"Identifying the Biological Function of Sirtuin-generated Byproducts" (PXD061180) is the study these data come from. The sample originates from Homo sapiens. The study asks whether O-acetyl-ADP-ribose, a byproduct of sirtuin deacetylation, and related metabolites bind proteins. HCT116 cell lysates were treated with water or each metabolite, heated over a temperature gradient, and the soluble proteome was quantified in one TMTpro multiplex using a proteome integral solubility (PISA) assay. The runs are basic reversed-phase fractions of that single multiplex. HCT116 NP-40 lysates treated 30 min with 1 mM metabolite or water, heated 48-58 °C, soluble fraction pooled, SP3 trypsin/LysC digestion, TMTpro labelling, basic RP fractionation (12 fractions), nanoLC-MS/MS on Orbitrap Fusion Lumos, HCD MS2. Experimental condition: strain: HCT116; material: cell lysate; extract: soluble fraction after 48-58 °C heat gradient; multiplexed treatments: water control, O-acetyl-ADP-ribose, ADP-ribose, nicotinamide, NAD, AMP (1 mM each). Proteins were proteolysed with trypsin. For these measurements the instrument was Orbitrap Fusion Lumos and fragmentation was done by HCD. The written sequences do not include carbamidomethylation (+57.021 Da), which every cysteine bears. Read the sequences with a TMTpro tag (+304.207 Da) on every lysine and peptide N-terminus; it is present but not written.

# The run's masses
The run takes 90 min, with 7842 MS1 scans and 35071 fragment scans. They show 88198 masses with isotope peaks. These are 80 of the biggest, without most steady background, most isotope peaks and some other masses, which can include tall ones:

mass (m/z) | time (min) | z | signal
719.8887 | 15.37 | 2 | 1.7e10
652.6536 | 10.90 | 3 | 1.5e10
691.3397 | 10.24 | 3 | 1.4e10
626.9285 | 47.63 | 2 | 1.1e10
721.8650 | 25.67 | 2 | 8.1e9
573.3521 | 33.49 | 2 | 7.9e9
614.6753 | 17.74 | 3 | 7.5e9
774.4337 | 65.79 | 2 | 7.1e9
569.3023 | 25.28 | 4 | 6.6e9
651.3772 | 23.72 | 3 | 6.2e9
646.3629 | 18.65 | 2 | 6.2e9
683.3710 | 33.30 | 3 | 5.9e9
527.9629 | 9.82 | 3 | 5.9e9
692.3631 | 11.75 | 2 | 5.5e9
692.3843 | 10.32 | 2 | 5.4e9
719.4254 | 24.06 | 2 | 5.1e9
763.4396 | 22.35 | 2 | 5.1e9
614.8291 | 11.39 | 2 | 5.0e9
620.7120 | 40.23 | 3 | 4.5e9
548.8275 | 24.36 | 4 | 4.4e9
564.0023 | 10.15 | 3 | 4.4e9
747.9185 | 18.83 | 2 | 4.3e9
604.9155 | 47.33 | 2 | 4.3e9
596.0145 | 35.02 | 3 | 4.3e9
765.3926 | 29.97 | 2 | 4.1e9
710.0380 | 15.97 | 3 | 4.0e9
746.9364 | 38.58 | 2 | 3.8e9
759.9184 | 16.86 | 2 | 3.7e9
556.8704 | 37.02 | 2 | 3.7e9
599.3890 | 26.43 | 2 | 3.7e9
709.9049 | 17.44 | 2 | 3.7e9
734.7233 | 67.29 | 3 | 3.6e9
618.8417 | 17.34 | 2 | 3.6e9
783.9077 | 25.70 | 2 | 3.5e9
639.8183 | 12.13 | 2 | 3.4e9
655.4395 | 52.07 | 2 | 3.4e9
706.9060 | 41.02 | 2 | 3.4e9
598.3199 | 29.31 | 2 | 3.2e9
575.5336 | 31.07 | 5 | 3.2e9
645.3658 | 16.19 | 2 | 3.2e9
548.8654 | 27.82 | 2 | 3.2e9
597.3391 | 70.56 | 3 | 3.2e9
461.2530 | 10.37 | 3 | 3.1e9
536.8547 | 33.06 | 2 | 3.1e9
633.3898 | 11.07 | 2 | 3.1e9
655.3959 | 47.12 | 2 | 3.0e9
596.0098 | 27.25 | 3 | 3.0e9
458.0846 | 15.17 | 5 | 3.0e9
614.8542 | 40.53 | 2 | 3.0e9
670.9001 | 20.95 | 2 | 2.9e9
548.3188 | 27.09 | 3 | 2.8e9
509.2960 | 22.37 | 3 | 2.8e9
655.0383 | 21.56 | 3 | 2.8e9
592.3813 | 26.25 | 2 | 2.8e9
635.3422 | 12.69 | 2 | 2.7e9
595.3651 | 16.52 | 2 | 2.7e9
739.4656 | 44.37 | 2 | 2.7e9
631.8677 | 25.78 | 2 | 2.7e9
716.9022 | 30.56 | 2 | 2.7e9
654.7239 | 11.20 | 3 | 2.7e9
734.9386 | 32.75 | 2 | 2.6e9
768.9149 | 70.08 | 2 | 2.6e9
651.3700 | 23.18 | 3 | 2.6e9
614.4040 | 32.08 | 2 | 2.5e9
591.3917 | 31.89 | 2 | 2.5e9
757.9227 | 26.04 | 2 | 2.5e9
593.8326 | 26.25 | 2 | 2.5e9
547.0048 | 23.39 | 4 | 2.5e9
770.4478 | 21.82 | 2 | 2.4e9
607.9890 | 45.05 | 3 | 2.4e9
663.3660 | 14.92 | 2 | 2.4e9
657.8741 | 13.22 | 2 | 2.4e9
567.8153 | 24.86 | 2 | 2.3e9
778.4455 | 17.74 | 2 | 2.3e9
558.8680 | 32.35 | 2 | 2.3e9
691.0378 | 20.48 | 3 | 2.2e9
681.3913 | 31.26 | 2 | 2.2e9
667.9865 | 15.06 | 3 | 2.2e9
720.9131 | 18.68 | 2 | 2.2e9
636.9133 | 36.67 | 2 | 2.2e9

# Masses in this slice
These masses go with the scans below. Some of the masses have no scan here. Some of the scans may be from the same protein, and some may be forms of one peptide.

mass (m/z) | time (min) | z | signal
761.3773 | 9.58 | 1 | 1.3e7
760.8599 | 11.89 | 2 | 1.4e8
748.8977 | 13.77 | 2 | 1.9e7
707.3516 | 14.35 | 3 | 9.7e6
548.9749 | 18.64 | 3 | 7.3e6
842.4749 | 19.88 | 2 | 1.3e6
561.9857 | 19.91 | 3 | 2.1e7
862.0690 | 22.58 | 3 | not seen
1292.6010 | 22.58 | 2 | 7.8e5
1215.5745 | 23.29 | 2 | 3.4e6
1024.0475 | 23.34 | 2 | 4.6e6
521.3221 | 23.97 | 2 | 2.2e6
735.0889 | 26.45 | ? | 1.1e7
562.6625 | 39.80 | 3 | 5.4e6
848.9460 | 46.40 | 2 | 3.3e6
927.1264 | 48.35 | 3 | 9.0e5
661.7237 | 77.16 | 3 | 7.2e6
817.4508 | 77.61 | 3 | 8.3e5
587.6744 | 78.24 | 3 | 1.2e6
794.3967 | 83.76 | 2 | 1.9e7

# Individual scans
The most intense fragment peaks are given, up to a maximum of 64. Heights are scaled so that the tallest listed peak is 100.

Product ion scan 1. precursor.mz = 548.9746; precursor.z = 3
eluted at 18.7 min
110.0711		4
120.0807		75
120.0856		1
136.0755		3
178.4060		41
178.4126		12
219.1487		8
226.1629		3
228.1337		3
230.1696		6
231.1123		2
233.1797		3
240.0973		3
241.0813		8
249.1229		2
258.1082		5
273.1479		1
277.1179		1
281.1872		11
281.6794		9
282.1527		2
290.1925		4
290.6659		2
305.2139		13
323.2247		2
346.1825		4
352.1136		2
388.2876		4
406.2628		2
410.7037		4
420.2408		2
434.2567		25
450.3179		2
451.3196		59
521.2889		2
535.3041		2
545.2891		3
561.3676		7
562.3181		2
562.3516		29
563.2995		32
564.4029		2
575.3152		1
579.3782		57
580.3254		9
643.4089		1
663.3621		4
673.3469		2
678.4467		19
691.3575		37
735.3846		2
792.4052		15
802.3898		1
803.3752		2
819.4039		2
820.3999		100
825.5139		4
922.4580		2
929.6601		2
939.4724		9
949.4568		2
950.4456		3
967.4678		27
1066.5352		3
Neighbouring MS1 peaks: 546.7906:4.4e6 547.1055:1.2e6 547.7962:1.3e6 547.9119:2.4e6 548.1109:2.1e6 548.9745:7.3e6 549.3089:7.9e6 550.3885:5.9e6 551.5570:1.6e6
Best candidate: EEQEFVQK (0.99)
Protein: STE20-like serine/threonine-protein kinase (SLK, Q9H2G2) (or a close relative)
Fragment ions: 451.32 y1, 226.16 y1^2+, 579.38 y2, 290.19 y2^2+, 678.45 y3, 825.51 y4, 434.26 b1, 563.30 b2, 691.36 b3, 820.40 b4, 967.47 b5, 1066.54 b6, 561.37 y2-H2O, 562.35 y2-NH3, 281.68 y2-NH3^2+, 545.29 b2-H2O, 673.35 b3-H2O, 802.39 b4-H2O, 803.38 b4-NH3, 949.46 b5-H2O, 950.45 b5-NH3, 406.26 a1, 535.30 a2, 663.36 a3, 792.41 a4, 939.47 a5, 228.13 int. VQ, 240.10 int. EQ-H2O, 249.12 int. EF-CO, 258.11 int. EQ, 277.12 int. EF, 120.08 imm F, 305.21 whole tag

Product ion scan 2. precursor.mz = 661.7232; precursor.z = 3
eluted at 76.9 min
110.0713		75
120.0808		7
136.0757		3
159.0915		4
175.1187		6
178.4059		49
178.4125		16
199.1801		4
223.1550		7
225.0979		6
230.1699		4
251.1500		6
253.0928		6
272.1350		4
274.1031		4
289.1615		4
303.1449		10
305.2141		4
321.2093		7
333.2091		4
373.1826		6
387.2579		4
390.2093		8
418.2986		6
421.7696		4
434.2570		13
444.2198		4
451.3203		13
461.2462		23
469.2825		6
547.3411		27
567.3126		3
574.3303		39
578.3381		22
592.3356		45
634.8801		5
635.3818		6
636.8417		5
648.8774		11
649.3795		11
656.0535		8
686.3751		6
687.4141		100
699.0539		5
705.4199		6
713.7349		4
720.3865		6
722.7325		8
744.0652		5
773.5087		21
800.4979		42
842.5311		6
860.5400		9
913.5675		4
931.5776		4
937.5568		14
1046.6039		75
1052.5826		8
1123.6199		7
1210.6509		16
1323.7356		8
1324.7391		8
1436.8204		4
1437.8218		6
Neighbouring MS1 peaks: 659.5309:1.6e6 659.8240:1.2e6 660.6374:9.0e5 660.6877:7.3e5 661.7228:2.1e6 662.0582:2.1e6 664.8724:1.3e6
Best candidate: EILLSADHIIIATGGR (0.99)
Protein: Thioredoxin reductase 2, mitochondrial (TXNRD2, Q9NNW7)
Fragment ions: 175.12 y1, 289.16 y3, 390.21 y4, 461.25 y5, 574.33 y6, 687.41 y7, 800.50 y8, 937.56 y9, 469.28 y9^2+, 1052.58 y10, 1123.62 y11, 1210.65 y12, 1323.74 y13, 1436.82 y14, 434.26 b1, 547.34 b2, 773.51 b4, 860.54 b5, 931.58 b6, 1046.60 b7, 592.34 b8^2+, 648.88 b9^2+, 705.42 b10^2+, 272.14 y3-NH3, 373.18 y4-NH3, 444.22 y5-NH3, 842.53 b5-H2O, 913.57 b6-H2O, 656.05 parent-NH3^3+, 223.16 int. HI-CO, 225.10 int. DH-CO, 251.15 int. HI, 253.09 int. DH, 274.10 int. SAD, 110.07 imm H, 305.21 whole tag, 649.38 b9^2+ 13C, 1324.74 y13 13C, 1437.82 y14 13C

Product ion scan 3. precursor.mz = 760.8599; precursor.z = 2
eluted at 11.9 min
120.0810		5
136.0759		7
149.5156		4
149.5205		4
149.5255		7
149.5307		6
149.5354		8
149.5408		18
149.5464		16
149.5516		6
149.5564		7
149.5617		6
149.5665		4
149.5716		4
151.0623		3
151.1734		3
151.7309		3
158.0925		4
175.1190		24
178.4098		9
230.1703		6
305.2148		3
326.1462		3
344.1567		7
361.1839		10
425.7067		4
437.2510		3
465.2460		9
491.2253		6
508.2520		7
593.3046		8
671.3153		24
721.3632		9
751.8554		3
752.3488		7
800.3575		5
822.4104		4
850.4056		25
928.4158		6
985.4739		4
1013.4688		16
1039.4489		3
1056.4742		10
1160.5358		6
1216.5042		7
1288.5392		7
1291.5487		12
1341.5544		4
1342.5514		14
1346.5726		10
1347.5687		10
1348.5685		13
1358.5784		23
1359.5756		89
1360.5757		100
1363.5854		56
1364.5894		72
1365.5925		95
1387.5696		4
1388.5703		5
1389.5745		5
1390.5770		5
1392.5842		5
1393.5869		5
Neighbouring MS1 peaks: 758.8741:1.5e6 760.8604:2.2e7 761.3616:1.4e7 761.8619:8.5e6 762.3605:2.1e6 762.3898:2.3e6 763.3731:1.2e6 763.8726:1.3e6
Best candidate: CQQEYFGER (0.99)
Protein: Amphiregulin (AREG, P15514)
Fragment ions: 175.12 y1, 361.18 y3, 508.25 y4, 671.32 y5, 800.36 y6, 928.42 y7, 1056.47 y8, 465.25 b1, 593.30 b2, 721.36 b3, 850.41 b4, 1013.47 b5, 1160.54 b6, 158.09 y1-NH3, 344.16 y3-NH3, 491.23 y4-NH3, 1039.45 y8-NH3, 437.25 a1, 822.41 a4, 985.47 a5, 751.86 parent-H2O^2+, 752.35 parent-NH3^2+, 120.08 imm F, 136.08 imm Y, 305.21 whole tag

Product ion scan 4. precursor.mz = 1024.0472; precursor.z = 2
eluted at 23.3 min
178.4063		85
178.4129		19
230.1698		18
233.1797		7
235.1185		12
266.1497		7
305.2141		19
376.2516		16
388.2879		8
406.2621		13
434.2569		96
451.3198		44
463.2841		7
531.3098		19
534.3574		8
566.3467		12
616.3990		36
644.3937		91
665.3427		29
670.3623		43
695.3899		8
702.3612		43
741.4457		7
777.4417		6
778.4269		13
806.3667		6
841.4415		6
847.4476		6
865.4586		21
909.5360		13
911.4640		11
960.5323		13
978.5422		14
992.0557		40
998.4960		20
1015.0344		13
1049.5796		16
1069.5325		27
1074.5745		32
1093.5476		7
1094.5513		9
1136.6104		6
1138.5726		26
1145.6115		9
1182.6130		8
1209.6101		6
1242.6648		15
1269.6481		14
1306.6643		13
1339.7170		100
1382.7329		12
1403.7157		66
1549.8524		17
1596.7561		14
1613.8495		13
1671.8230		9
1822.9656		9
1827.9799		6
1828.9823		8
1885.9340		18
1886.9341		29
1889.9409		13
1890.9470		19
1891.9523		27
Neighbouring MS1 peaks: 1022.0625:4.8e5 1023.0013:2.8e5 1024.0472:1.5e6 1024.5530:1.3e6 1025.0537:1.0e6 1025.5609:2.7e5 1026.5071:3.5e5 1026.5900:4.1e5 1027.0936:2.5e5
Best candidate: ASSDLSIASSEEDK (0.90)
Protein: STE20-like serine/threonine-protein kinase (SLK, Q9H2G2)
Fragment ions: 451.32 y1, 566.35 y2, 695.39 y3, 911.46 y5, 998.50 y6, 1069.53 y7, 1182.61 y8, 1269.65 y9, 1382.73 y10, 1671.82 y13, 376.25 b1, 463.28 b2, 665.34 b4, 778.43 b5, 865.46 b6, 978.54 b7, 1049.58 b8, 1136.61 b9, 1596.76 b13, 847.45 b6-H2O, 960.53 b7-H2O, 1015.03 parent-H2O^2+, 305.21 whole tag

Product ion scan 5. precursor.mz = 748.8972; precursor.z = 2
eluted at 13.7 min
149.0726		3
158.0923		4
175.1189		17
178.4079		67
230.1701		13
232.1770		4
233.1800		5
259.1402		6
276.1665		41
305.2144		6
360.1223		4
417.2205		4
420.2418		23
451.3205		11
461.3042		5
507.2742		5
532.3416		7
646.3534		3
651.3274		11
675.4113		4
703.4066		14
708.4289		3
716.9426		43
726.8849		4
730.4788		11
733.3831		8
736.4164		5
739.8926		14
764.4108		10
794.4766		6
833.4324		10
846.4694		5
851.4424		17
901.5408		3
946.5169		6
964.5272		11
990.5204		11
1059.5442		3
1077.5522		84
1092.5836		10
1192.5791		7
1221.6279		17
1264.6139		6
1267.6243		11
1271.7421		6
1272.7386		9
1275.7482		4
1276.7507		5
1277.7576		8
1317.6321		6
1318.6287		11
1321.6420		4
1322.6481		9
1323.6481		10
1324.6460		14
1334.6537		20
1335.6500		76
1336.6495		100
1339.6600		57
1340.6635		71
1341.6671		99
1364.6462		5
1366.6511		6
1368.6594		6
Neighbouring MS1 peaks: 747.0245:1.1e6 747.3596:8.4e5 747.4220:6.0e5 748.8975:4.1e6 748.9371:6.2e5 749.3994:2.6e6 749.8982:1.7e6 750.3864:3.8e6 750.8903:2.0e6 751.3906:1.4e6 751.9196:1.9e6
Best candidate: DSGSISLQETR (0.99)
Protein: STE20-like serine/threonine-protein kinase (SLK, Q9H2G2)
Fragment ions: 175.12 y1, 276.17 y2, 646.35 y5, 733.38 y6, 846.47 y7, 990.52 y9, 1077.55 y10, 420.24 b1, 507.27 b2, 651.33 b4, 764.41 b5, 851.44 b6, 964.53 b7, 1092.58 b8, 1221.63 b9, 158.09 y1-NH3, 259.14 y2-NH3, 1059.54 y10-H2O, 833.43 b6-H2O, 946.52 b7-H2O, 736.42 a5, 739.89 parent-H2O^2+, 305.21 whole tag

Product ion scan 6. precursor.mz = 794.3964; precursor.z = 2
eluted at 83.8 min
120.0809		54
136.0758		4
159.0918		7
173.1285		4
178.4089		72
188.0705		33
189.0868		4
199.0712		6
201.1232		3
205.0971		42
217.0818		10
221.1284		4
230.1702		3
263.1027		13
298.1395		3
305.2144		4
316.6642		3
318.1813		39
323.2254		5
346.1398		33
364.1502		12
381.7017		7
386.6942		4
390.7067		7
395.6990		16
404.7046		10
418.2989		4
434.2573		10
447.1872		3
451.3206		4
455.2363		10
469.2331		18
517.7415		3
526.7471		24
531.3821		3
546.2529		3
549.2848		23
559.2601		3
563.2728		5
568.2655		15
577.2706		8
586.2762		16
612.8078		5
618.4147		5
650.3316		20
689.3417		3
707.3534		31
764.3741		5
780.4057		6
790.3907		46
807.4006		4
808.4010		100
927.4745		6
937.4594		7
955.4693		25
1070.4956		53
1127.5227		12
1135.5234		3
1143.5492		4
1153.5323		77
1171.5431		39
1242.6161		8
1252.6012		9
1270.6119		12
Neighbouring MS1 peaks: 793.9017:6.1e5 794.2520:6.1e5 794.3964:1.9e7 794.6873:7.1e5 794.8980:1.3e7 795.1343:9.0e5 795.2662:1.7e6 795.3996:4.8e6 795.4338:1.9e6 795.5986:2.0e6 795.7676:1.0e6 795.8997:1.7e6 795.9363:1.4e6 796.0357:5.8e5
Best candidate: EDTGTFDTVLW (0.99)
Protein: Thioredoxin reductase 2, mitochondrial (TXNRD2, Q9NNW7)
Fragment ions: 205.10 y1, 318.18 y2, 434.26 b1, 549.28 b2, 650.33 b3, 707.35 b4, 808.40 b5, 955.47 b6, 1070.50 b7, 1171.54 b8, 1270.61 b9, 689.34 b4-H2O, 790.39 b5-H2O, 937.46 b6-H2O, 1153.53 b8-H2O, 1252.60 b9-H2O, 780.41 a5, 927.47 a6, 1143.55 a8, 1242.62 a9, 173.13 int. TV-CO, 189.09 int. DT-CO, 199.07 int. DT-H2O, 201.12 int. TV, 217.08 int. DT, 263.10 int. FD, 346.14 int. TFD-H2O, 364.15 int. TFD, 120.08 imm F, 159.09 imm W, 305.21 whole tag

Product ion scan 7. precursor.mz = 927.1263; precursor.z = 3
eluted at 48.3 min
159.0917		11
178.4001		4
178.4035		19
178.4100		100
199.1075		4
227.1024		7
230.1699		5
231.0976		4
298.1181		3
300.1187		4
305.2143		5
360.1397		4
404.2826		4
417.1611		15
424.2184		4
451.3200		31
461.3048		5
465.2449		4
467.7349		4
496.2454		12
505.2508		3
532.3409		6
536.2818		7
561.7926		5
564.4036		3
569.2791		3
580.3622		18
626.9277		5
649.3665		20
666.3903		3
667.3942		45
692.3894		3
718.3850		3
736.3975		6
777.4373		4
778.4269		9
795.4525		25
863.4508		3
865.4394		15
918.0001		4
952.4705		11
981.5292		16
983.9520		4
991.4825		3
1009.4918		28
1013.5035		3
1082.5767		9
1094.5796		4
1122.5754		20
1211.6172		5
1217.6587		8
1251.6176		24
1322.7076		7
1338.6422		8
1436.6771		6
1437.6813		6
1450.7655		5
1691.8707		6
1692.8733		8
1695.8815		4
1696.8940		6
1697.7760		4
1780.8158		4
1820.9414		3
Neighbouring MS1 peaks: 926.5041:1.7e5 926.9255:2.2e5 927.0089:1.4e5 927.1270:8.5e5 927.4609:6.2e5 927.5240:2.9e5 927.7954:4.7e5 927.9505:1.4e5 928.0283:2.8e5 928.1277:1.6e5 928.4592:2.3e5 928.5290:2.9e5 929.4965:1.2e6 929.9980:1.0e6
Best candidate: CALSESGLESTEETWQSEK (0.99)
Protein: Folliculin-interacting protein 1 (FNIP1, Q8TF40)
Fragment ions: 451.32 y1, 580.36 y2, 667.39 y3, 795.45 y4, 981.53 y5, 1082.58 y6, 1211.62 y7, 465.24 b1, 536.28 b2, 649.37 b3, 736.40 b4, 865.44 b5, 952.47 b6, 1009.49 b7, 1122.58 b8, 1251.62 b9, 1338.64 b10, 1697.78 b13, 777.44 y4-H2O, 778.43 y4-NH3, 718.39 b4-H2O, 991.48 b7-H2O, 1780.82 b14-H2O, 1094.58 a8, 231.10 int. TE, 360.14 int. TEE, 159.09 imm W, 305.21 whole tag
Probably mixed in: VGAPLVCCEIK, charge 2, m/z 927.53; its peaks: 461.30 b2, 532.34 b3, 564.40 y2, 1013.50 y5, 1322.71 y8, 1450.77 y10

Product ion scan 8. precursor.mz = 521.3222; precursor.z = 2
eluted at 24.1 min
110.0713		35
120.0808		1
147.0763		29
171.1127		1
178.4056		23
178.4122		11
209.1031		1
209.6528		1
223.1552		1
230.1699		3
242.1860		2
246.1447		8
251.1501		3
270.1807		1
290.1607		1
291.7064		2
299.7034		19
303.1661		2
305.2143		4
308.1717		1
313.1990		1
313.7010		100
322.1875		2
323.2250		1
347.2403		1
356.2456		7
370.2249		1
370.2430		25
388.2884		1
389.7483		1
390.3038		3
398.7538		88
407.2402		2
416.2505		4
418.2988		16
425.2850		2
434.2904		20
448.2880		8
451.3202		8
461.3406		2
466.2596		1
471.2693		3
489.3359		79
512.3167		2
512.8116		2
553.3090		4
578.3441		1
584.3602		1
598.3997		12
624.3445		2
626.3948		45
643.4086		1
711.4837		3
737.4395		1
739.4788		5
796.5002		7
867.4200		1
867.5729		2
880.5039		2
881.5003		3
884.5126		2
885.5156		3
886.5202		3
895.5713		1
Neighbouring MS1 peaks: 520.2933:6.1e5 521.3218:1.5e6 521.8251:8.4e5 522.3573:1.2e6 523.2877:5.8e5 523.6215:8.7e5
Best candidate: LAHLGVQ (0.99)
Protein: Dolichyl-diphosphooligosaccharide--protein glycosyltransferase subunit 1 (RPN1, P04843)
Fragment ions: 147.08 y1, 246.14 y2, 303.17 y3, 416.25 y4, 553.31 y5, 624.34 y6, 418.30 b1, 489.34 b2, 626.39 b3, 739.48 b4, 370.24 b4^2+, 796.50 b5, 398.75 b5^2+, 895.57 b6, 448.29 b6^2+, 389.75 b5-H2O^2+, 390.30 a1, 461.34 a2, 598.40 a3, 711.48 a4, 867.57 a6, 512.32 parent-H2O^2+, 512.81 parent-NH3^2+, 171.11 int. LG, 209.10 int. AH, 223.16 int. HL-CO, 251.15 int. HL, 270.18 int. LGV, 308.17 int. HLG, 322.19 int. AHL, 407.24 int. HLGV, 110.07 imm H, 305.21 whole tag

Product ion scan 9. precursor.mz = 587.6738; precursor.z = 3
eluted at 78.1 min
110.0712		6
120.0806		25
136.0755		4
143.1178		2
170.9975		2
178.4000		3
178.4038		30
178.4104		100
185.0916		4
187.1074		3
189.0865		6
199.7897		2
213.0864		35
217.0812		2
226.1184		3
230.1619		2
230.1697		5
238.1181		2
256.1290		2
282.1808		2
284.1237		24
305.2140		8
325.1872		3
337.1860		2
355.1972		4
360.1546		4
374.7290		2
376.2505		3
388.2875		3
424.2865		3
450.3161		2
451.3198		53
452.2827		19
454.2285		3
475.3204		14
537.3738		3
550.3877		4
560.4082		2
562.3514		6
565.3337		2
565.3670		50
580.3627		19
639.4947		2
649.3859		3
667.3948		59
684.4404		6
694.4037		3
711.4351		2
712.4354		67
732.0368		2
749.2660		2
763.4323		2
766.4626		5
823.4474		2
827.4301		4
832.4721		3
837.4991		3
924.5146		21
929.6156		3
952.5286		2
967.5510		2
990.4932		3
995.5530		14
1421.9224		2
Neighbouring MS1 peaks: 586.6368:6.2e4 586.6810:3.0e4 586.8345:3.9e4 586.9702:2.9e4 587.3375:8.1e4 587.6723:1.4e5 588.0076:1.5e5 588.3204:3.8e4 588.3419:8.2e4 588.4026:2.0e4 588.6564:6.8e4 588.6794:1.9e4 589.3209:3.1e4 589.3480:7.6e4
Best candidate: no reliable match

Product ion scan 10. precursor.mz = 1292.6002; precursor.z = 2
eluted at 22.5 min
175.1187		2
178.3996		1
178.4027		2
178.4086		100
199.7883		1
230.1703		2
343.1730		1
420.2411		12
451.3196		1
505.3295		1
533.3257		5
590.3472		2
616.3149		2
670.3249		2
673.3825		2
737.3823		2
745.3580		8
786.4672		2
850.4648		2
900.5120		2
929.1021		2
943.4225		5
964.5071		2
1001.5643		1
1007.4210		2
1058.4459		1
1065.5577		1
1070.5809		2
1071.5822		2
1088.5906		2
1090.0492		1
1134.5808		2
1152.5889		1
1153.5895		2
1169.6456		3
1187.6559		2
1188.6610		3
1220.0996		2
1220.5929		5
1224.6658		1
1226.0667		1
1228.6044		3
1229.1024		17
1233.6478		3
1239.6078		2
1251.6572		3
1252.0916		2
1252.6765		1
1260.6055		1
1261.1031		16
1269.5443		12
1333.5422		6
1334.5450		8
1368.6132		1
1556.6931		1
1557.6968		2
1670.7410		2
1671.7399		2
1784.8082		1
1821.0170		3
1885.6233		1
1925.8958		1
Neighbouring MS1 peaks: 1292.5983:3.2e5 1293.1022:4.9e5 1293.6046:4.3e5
Best candidate: DIGM[Oxidation]LNTSVPNDM[Oxidation]DEQQNAR (0.99)
Protein: F-box only protein 30 (FBXO30, Q8TB52)
Fragment ions: 175.12 y1, 616.31 y5, 745.36 y6, 1007.42 y8, 1333.54 y11, 420.24 b1, 533.33 b2, 590.35 b3, 737.38 b4, 850.46 b5, 964.51 b6, 1065.56 b7, 1152.59 b8, 1251.66 b9, 343.17 y3-NH3, 943.42 y8-CH4SO, 1058.45 y9-CH4SO, 1269.54 y11-CH4SO, 1368.61 y12-CH4SO, 1556.69 y14-CH4SO, 1670.74 y15-CH4SO, 673.38 b4-CH4SO, 786.47 b5-CH4SO, 900.51 b6-CH4SO, 1001.56 b7-CH4SO, 1088.59 b8-CH4SO, 1134.58 b8-H2O, 1187.66 b9-CH4SO, 1233.65 b9-H2O, 505.33 a2, 1260.61 parent-CH4SO^2+, 1334.55 y11 13C, 1557.70 y14-CH4SO 13C, 1671.74 y15-CH4SO 13C

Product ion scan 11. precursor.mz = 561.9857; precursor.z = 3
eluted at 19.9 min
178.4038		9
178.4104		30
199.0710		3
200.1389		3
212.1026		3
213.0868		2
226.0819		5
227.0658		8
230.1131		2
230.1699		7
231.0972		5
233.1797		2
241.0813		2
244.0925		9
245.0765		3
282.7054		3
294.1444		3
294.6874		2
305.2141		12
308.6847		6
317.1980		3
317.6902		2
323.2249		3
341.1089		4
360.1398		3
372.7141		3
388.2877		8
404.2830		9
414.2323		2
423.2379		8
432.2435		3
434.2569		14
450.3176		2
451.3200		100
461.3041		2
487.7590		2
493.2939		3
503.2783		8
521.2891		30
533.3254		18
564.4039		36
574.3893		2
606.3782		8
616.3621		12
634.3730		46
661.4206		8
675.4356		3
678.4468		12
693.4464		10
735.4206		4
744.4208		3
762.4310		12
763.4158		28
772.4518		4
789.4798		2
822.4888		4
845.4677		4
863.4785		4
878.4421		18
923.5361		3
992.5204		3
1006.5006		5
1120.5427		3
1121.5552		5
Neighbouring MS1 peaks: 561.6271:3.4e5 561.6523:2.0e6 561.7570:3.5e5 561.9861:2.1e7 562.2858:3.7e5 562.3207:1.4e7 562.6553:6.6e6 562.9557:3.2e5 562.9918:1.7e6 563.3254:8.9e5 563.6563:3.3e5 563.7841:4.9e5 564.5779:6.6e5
Best candidate: ESLEDQNLK (0.99)
Protein: F-box only protein 30 (FBXO30, Q8TB52)
Fragment ions: 451.32 y1, 564.40 y2, 282.71 y2^2+, 678.45 y3, 434.26 b1, 521.29 b2, 634.37 b3, 763.42 b4, 878.44 b5, 1006.50 b6, 1120.54 b7, 661.42 y3-NH3, 789.48 y4-NH3, 503.28 b2-H2O, 616.36 b3-H2O, 493.29 a2, 606.38 a3, 735.42 a4, 227.07 int. ED-H2O, 244.09 int. DQ, 245.08 int. ED, 305.21 whole tag

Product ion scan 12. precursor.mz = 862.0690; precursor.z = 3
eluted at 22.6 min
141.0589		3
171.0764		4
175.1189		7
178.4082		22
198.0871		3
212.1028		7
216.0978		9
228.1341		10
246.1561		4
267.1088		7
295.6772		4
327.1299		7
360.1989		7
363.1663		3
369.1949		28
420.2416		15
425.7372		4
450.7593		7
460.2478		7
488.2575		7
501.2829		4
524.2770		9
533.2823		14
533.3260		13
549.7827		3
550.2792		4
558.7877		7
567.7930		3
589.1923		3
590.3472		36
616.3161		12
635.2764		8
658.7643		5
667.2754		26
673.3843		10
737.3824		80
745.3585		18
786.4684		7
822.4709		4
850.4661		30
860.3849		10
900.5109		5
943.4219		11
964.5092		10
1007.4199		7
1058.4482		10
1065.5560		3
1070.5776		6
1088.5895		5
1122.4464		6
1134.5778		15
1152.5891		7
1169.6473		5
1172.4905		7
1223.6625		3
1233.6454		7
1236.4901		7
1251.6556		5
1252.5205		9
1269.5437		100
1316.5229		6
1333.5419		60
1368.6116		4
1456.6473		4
Same neutral mass as scan 10, in a different charge state and at about the same time. The peaks in common include that scan's b7, b8, b9, y1, y5, y6, y8 and y11.
Best candidate: DIGM[Oxidation]LNTSVPNDM[Oxidation]DEQQNAR (0.99)
Protein: F-box only protein 30 (FBXO30, Q8TB52)
Fragment ions: 175.12 y1, 246.16 y2, 360.20 y3, 488.26 y4, 616.32 y5, 745.36 y6, 860.38 y7, 1007.42 y8, 1122.45 y9, 1236.49 y10, 1333.54 y11, 667.28 y11^2+, 420.24 b1, 533.33 b2, 590.35 b3, 737.38 b4, 850.47 b5, 964.51 b6, 1065.56 b7, 1152.59 b8, 1251.66 b9, 943.42 y8-CH4SO, 1058.45 y9-CH4SO, 1172.49 y10-CH4SO, 1269.54 y11-CH4SO, 1316.52 y11-NH3, 635.28 y11-CH4SO^2+, 658.76 y11-NH3^2+, 1368.61 y12-CH4SO, 673.38 b4-CH4SO, 786.47 b5-CH4SO, 900.51 b6-CH4SO, 1088.59 b8-CH4SO, 1134.58 b8-H2O, 1233.65 b9-H2O, 822.47 a5, 1223.66 a9, 198.09 int. NT-H2O, 212.10 int. PN, 216.10 int. NT, 228.13 int. LN, 327.13 int. PND, 589.19 int. PNDM[Oxidation]D

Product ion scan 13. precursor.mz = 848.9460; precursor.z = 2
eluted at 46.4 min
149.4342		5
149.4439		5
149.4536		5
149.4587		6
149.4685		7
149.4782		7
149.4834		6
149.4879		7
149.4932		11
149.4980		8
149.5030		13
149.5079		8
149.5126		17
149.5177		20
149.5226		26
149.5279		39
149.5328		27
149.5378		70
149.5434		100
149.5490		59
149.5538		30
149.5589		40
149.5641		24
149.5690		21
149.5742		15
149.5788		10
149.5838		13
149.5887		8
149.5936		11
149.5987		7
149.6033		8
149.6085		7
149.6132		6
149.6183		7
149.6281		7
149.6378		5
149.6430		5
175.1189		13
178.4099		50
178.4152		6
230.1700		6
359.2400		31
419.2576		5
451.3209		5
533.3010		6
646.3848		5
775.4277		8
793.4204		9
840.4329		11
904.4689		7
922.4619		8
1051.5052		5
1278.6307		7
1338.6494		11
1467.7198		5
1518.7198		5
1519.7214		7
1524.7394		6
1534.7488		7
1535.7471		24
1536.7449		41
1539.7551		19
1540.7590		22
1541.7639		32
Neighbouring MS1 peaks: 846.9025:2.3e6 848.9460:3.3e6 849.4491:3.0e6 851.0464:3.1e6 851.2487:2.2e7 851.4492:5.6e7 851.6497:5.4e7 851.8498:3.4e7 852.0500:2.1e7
Best candidate: NNLEETAFDIAR (0.90)
Protein: Ankyrin repeat domain-containing protein 49 (ANKRD49, Q8WVL7)
Fragment ions: 175.12 y1, 359.24 y3, 793.42 y7, 922.46 y8, 1051.51 y9, 1278.63 y11, 419.26 b1, 533.30 b2, 646.38 b3, 775.43 b4, 904.47 b5, 1338.65 b9, 840.43 parent-NH3^2+

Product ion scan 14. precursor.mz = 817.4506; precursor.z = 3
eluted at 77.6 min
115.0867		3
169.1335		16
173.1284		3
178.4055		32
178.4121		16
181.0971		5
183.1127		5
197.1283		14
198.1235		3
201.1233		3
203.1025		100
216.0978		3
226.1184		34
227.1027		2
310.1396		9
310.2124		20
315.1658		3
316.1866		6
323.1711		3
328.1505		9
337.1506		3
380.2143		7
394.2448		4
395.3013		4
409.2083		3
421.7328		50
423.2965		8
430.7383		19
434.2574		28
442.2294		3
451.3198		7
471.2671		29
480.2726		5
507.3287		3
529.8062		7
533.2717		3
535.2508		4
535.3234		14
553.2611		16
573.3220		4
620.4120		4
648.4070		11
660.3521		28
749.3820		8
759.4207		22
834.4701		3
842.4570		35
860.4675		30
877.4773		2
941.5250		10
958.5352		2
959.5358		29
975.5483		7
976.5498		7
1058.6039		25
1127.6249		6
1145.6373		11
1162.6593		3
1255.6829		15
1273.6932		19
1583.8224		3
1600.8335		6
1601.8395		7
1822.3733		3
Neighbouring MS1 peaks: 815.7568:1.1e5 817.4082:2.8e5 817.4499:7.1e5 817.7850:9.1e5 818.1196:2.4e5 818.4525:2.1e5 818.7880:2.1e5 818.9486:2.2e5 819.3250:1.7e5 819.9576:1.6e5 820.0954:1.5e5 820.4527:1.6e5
Best candidate: EPEVTVVSQPTEPQPVLIPS (0.99)
Protein: STE20-like serine/threonine-protein kinase (SLK, Q9H2G2)
Fragment ions: 203.10 y2, 316.19 y3, 434.26 b1, 660.35 b3, 759.42 b4, 860.47 b5, 959.54 b6, 1058.60 b7, 1145.64 b8, 1273.69 b9, 1600.83 b12, 842.46 b5-H2O, 941.53 b6-H2O, 1127.62 b8-H2O, 1255.68 b9-H2O, 1583.82 b12-NH3, 169.13 int. PV-CO, 173.13 int. VT-CO, 183.11 int. VT-H2O, 197.13 int. PV, 198.12 int. QP-CO, 201.12 int. VT, 216.10 int. SQ, 226.12 int. QP, 227.10 int. PE, 310.14 int. PTE-H2O, 310.21 int. PVL, 315.17 int. VSQ, 323.17 int. PQP, 328.15 int. PTE, 423.30 int. PVLI, 535.32 int. PQPVL, 553.26 int. PTEPQ, 648.41 int. PQPVLI, 1601.84 b12 13C

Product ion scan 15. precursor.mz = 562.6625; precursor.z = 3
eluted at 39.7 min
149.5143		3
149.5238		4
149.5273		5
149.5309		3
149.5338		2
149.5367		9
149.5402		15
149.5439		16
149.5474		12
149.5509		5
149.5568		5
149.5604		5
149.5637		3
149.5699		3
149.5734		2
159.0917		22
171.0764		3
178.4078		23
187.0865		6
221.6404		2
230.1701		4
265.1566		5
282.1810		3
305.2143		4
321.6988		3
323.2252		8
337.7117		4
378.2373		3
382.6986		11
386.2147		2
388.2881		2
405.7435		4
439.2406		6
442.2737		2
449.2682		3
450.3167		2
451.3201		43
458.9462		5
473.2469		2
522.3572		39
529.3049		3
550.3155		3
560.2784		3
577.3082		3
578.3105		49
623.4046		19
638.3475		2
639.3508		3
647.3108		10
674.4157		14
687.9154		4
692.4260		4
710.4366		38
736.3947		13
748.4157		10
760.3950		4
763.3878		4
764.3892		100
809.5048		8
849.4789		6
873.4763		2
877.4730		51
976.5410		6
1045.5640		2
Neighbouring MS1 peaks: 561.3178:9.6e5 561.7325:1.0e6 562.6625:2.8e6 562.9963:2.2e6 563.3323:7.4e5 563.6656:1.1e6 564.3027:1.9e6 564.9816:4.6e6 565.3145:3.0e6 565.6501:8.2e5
Best candidate: GSEWLVSTAK (0.99)
Protein: Nondiscriminating glutamyl-tRNA synthetase EARS2, mitochondrial (EARS2, Q5JPH6)
Fragment ions: 451.32 y1, 522.36 y2, 623.40 y3, 710.44 y4, 809.50 y5, 449.27 b2, 578.31 b3, 764.39 b4, 877.47 b5, 976.54 b6, 692.43 y4-H2O, 1045.56 b7-H2O, 550.32 a3, 736.39 a4, 849.48 a5, 159.09 imm W, 305.21 whole tag

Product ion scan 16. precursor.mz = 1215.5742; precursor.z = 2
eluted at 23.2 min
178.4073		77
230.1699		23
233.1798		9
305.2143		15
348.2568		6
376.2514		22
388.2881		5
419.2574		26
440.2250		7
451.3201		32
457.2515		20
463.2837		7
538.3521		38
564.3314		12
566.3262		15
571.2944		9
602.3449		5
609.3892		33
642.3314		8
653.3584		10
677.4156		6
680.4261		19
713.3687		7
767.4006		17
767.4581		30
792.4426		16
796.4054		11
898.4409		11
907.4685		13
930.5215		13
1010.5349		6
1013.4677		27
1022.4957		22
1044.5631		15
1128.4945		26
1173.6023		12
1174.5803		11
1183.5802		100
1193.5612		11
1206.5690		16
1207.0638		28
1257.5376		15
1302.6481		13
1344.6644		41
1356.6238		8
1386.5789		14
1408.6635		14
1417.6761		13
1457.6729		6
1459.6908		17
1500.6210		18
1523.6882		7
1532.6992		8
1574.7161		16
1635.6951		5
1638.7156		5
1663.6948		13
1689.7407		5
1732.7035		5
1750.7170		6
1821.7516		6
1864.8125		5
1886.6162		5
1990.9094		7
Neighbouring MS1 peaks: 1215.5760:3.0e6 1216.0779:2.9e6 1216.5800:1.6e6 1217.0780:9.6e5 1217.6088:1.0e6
Best candidate: NFSNMDDEENYSAASK (0.99)
Protein: Centromere/kinetochore protein zw10 homolog (ZW10, O43264)
Fragment ions: 451.32 y1, 538.35 y2, 609.39 y3, 680.43 y4, 767.46 y5, 930.52 y6, 1044.56 y7, 1173.60 y8, 1302.65 y9, 1417.68 y10, 1532.70 y11, 1864.81 y14, 419.26 b1, 566.33 b2, 653.36 b3, 767.40 b4, 898.44 b5, 1013.47 b6, 1128.49 b7, 1257.54 b8, 1386.58 b9, 1500.62 b10, 1663.69 b11, 1750.72 b12, 1821.75 b13, 1732.70 b12-H2O, 1635.70 a11, 1206.57 parent-H2O^2+, 1207.06 parent-NH3^2+, 305.21 whole tag

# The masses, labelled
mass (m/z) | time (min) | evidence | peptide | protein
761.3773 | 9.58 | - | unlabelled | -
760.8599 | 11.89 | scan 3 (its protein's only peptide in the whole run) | CQQEYFGER | AREG (rests on one peptide)
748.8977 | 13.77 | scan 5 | DSGSISLQETR | SLK
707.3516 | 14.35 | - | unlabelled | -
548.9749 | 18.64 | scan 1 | EEQEFVQK | SLK (or a close relative)
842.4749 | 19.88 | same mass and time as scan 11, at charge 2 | ESLEDQNLK | FBXO30
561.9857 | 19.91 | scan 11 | ESLEDQNLK | FBXO30
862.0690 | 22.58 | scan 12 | DIGM[Oxidation]LNTSVPNDM[Oxidation]DEQQNAR | FBXO30
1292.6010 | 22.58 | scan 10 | DIGM[Oxidation]LNTSVPNDM[Oxidation]DEQQNAR | FBXO30
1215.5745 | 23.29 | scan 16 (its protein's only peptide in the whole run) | NFSNMDDEENYSAASK | ZW10 (rests on one peptide)
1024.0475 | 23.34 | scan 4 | ASSDLSIASSEEDK | SLK
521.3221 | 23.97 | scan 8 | LAHLGVQ | RPN1
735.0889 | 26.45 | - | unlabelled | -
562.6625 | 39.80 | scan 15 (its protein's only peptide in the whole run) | GSEWLVSTAK | EARS2 (rests on one peptide)
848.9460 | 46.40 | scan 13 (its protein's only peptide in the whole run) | NNLEETAFDIAR | ANKRD49 (rests on one peptide)
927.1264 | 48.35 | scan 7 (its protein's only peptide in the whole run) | CALSESGLESTEETWQSEK | FNIP1 (rests on one peptide)
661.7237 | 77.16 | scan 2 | EILLSADHIIIATGGR | TXNRD2
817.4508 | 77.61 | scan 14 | EPEVTVVSQPTEPQPVLIPS | SLK
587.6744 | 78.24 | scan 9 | unlabelled | -
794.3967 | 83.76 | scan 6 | EDTGTFDTVLW | TXNRD2

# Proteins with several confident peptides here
- Scans 1, 4, 5 and 14: 4 peptides of STE20-like serine/threonine-protein kinase (SLK, Q9H2G2). These scans cover residues 339-352, 693-712, 776-786 and 959-966 of its 1235 residues. 1 of the peptides could also come from a close relative.
- Scans 2 and 6: 2 peptides of Thioredoxin reductase 2, mitochondrial (TXNRD2, Q9NNW7). These scans cover residues 176-191 and 304-314 of its 524 residues.
- Scans 10, 11 and 12: 2 peptides of F-box only protein 30 (FBXO30, Q8TB52). These scans cover residues 206-234 of its 745 residues.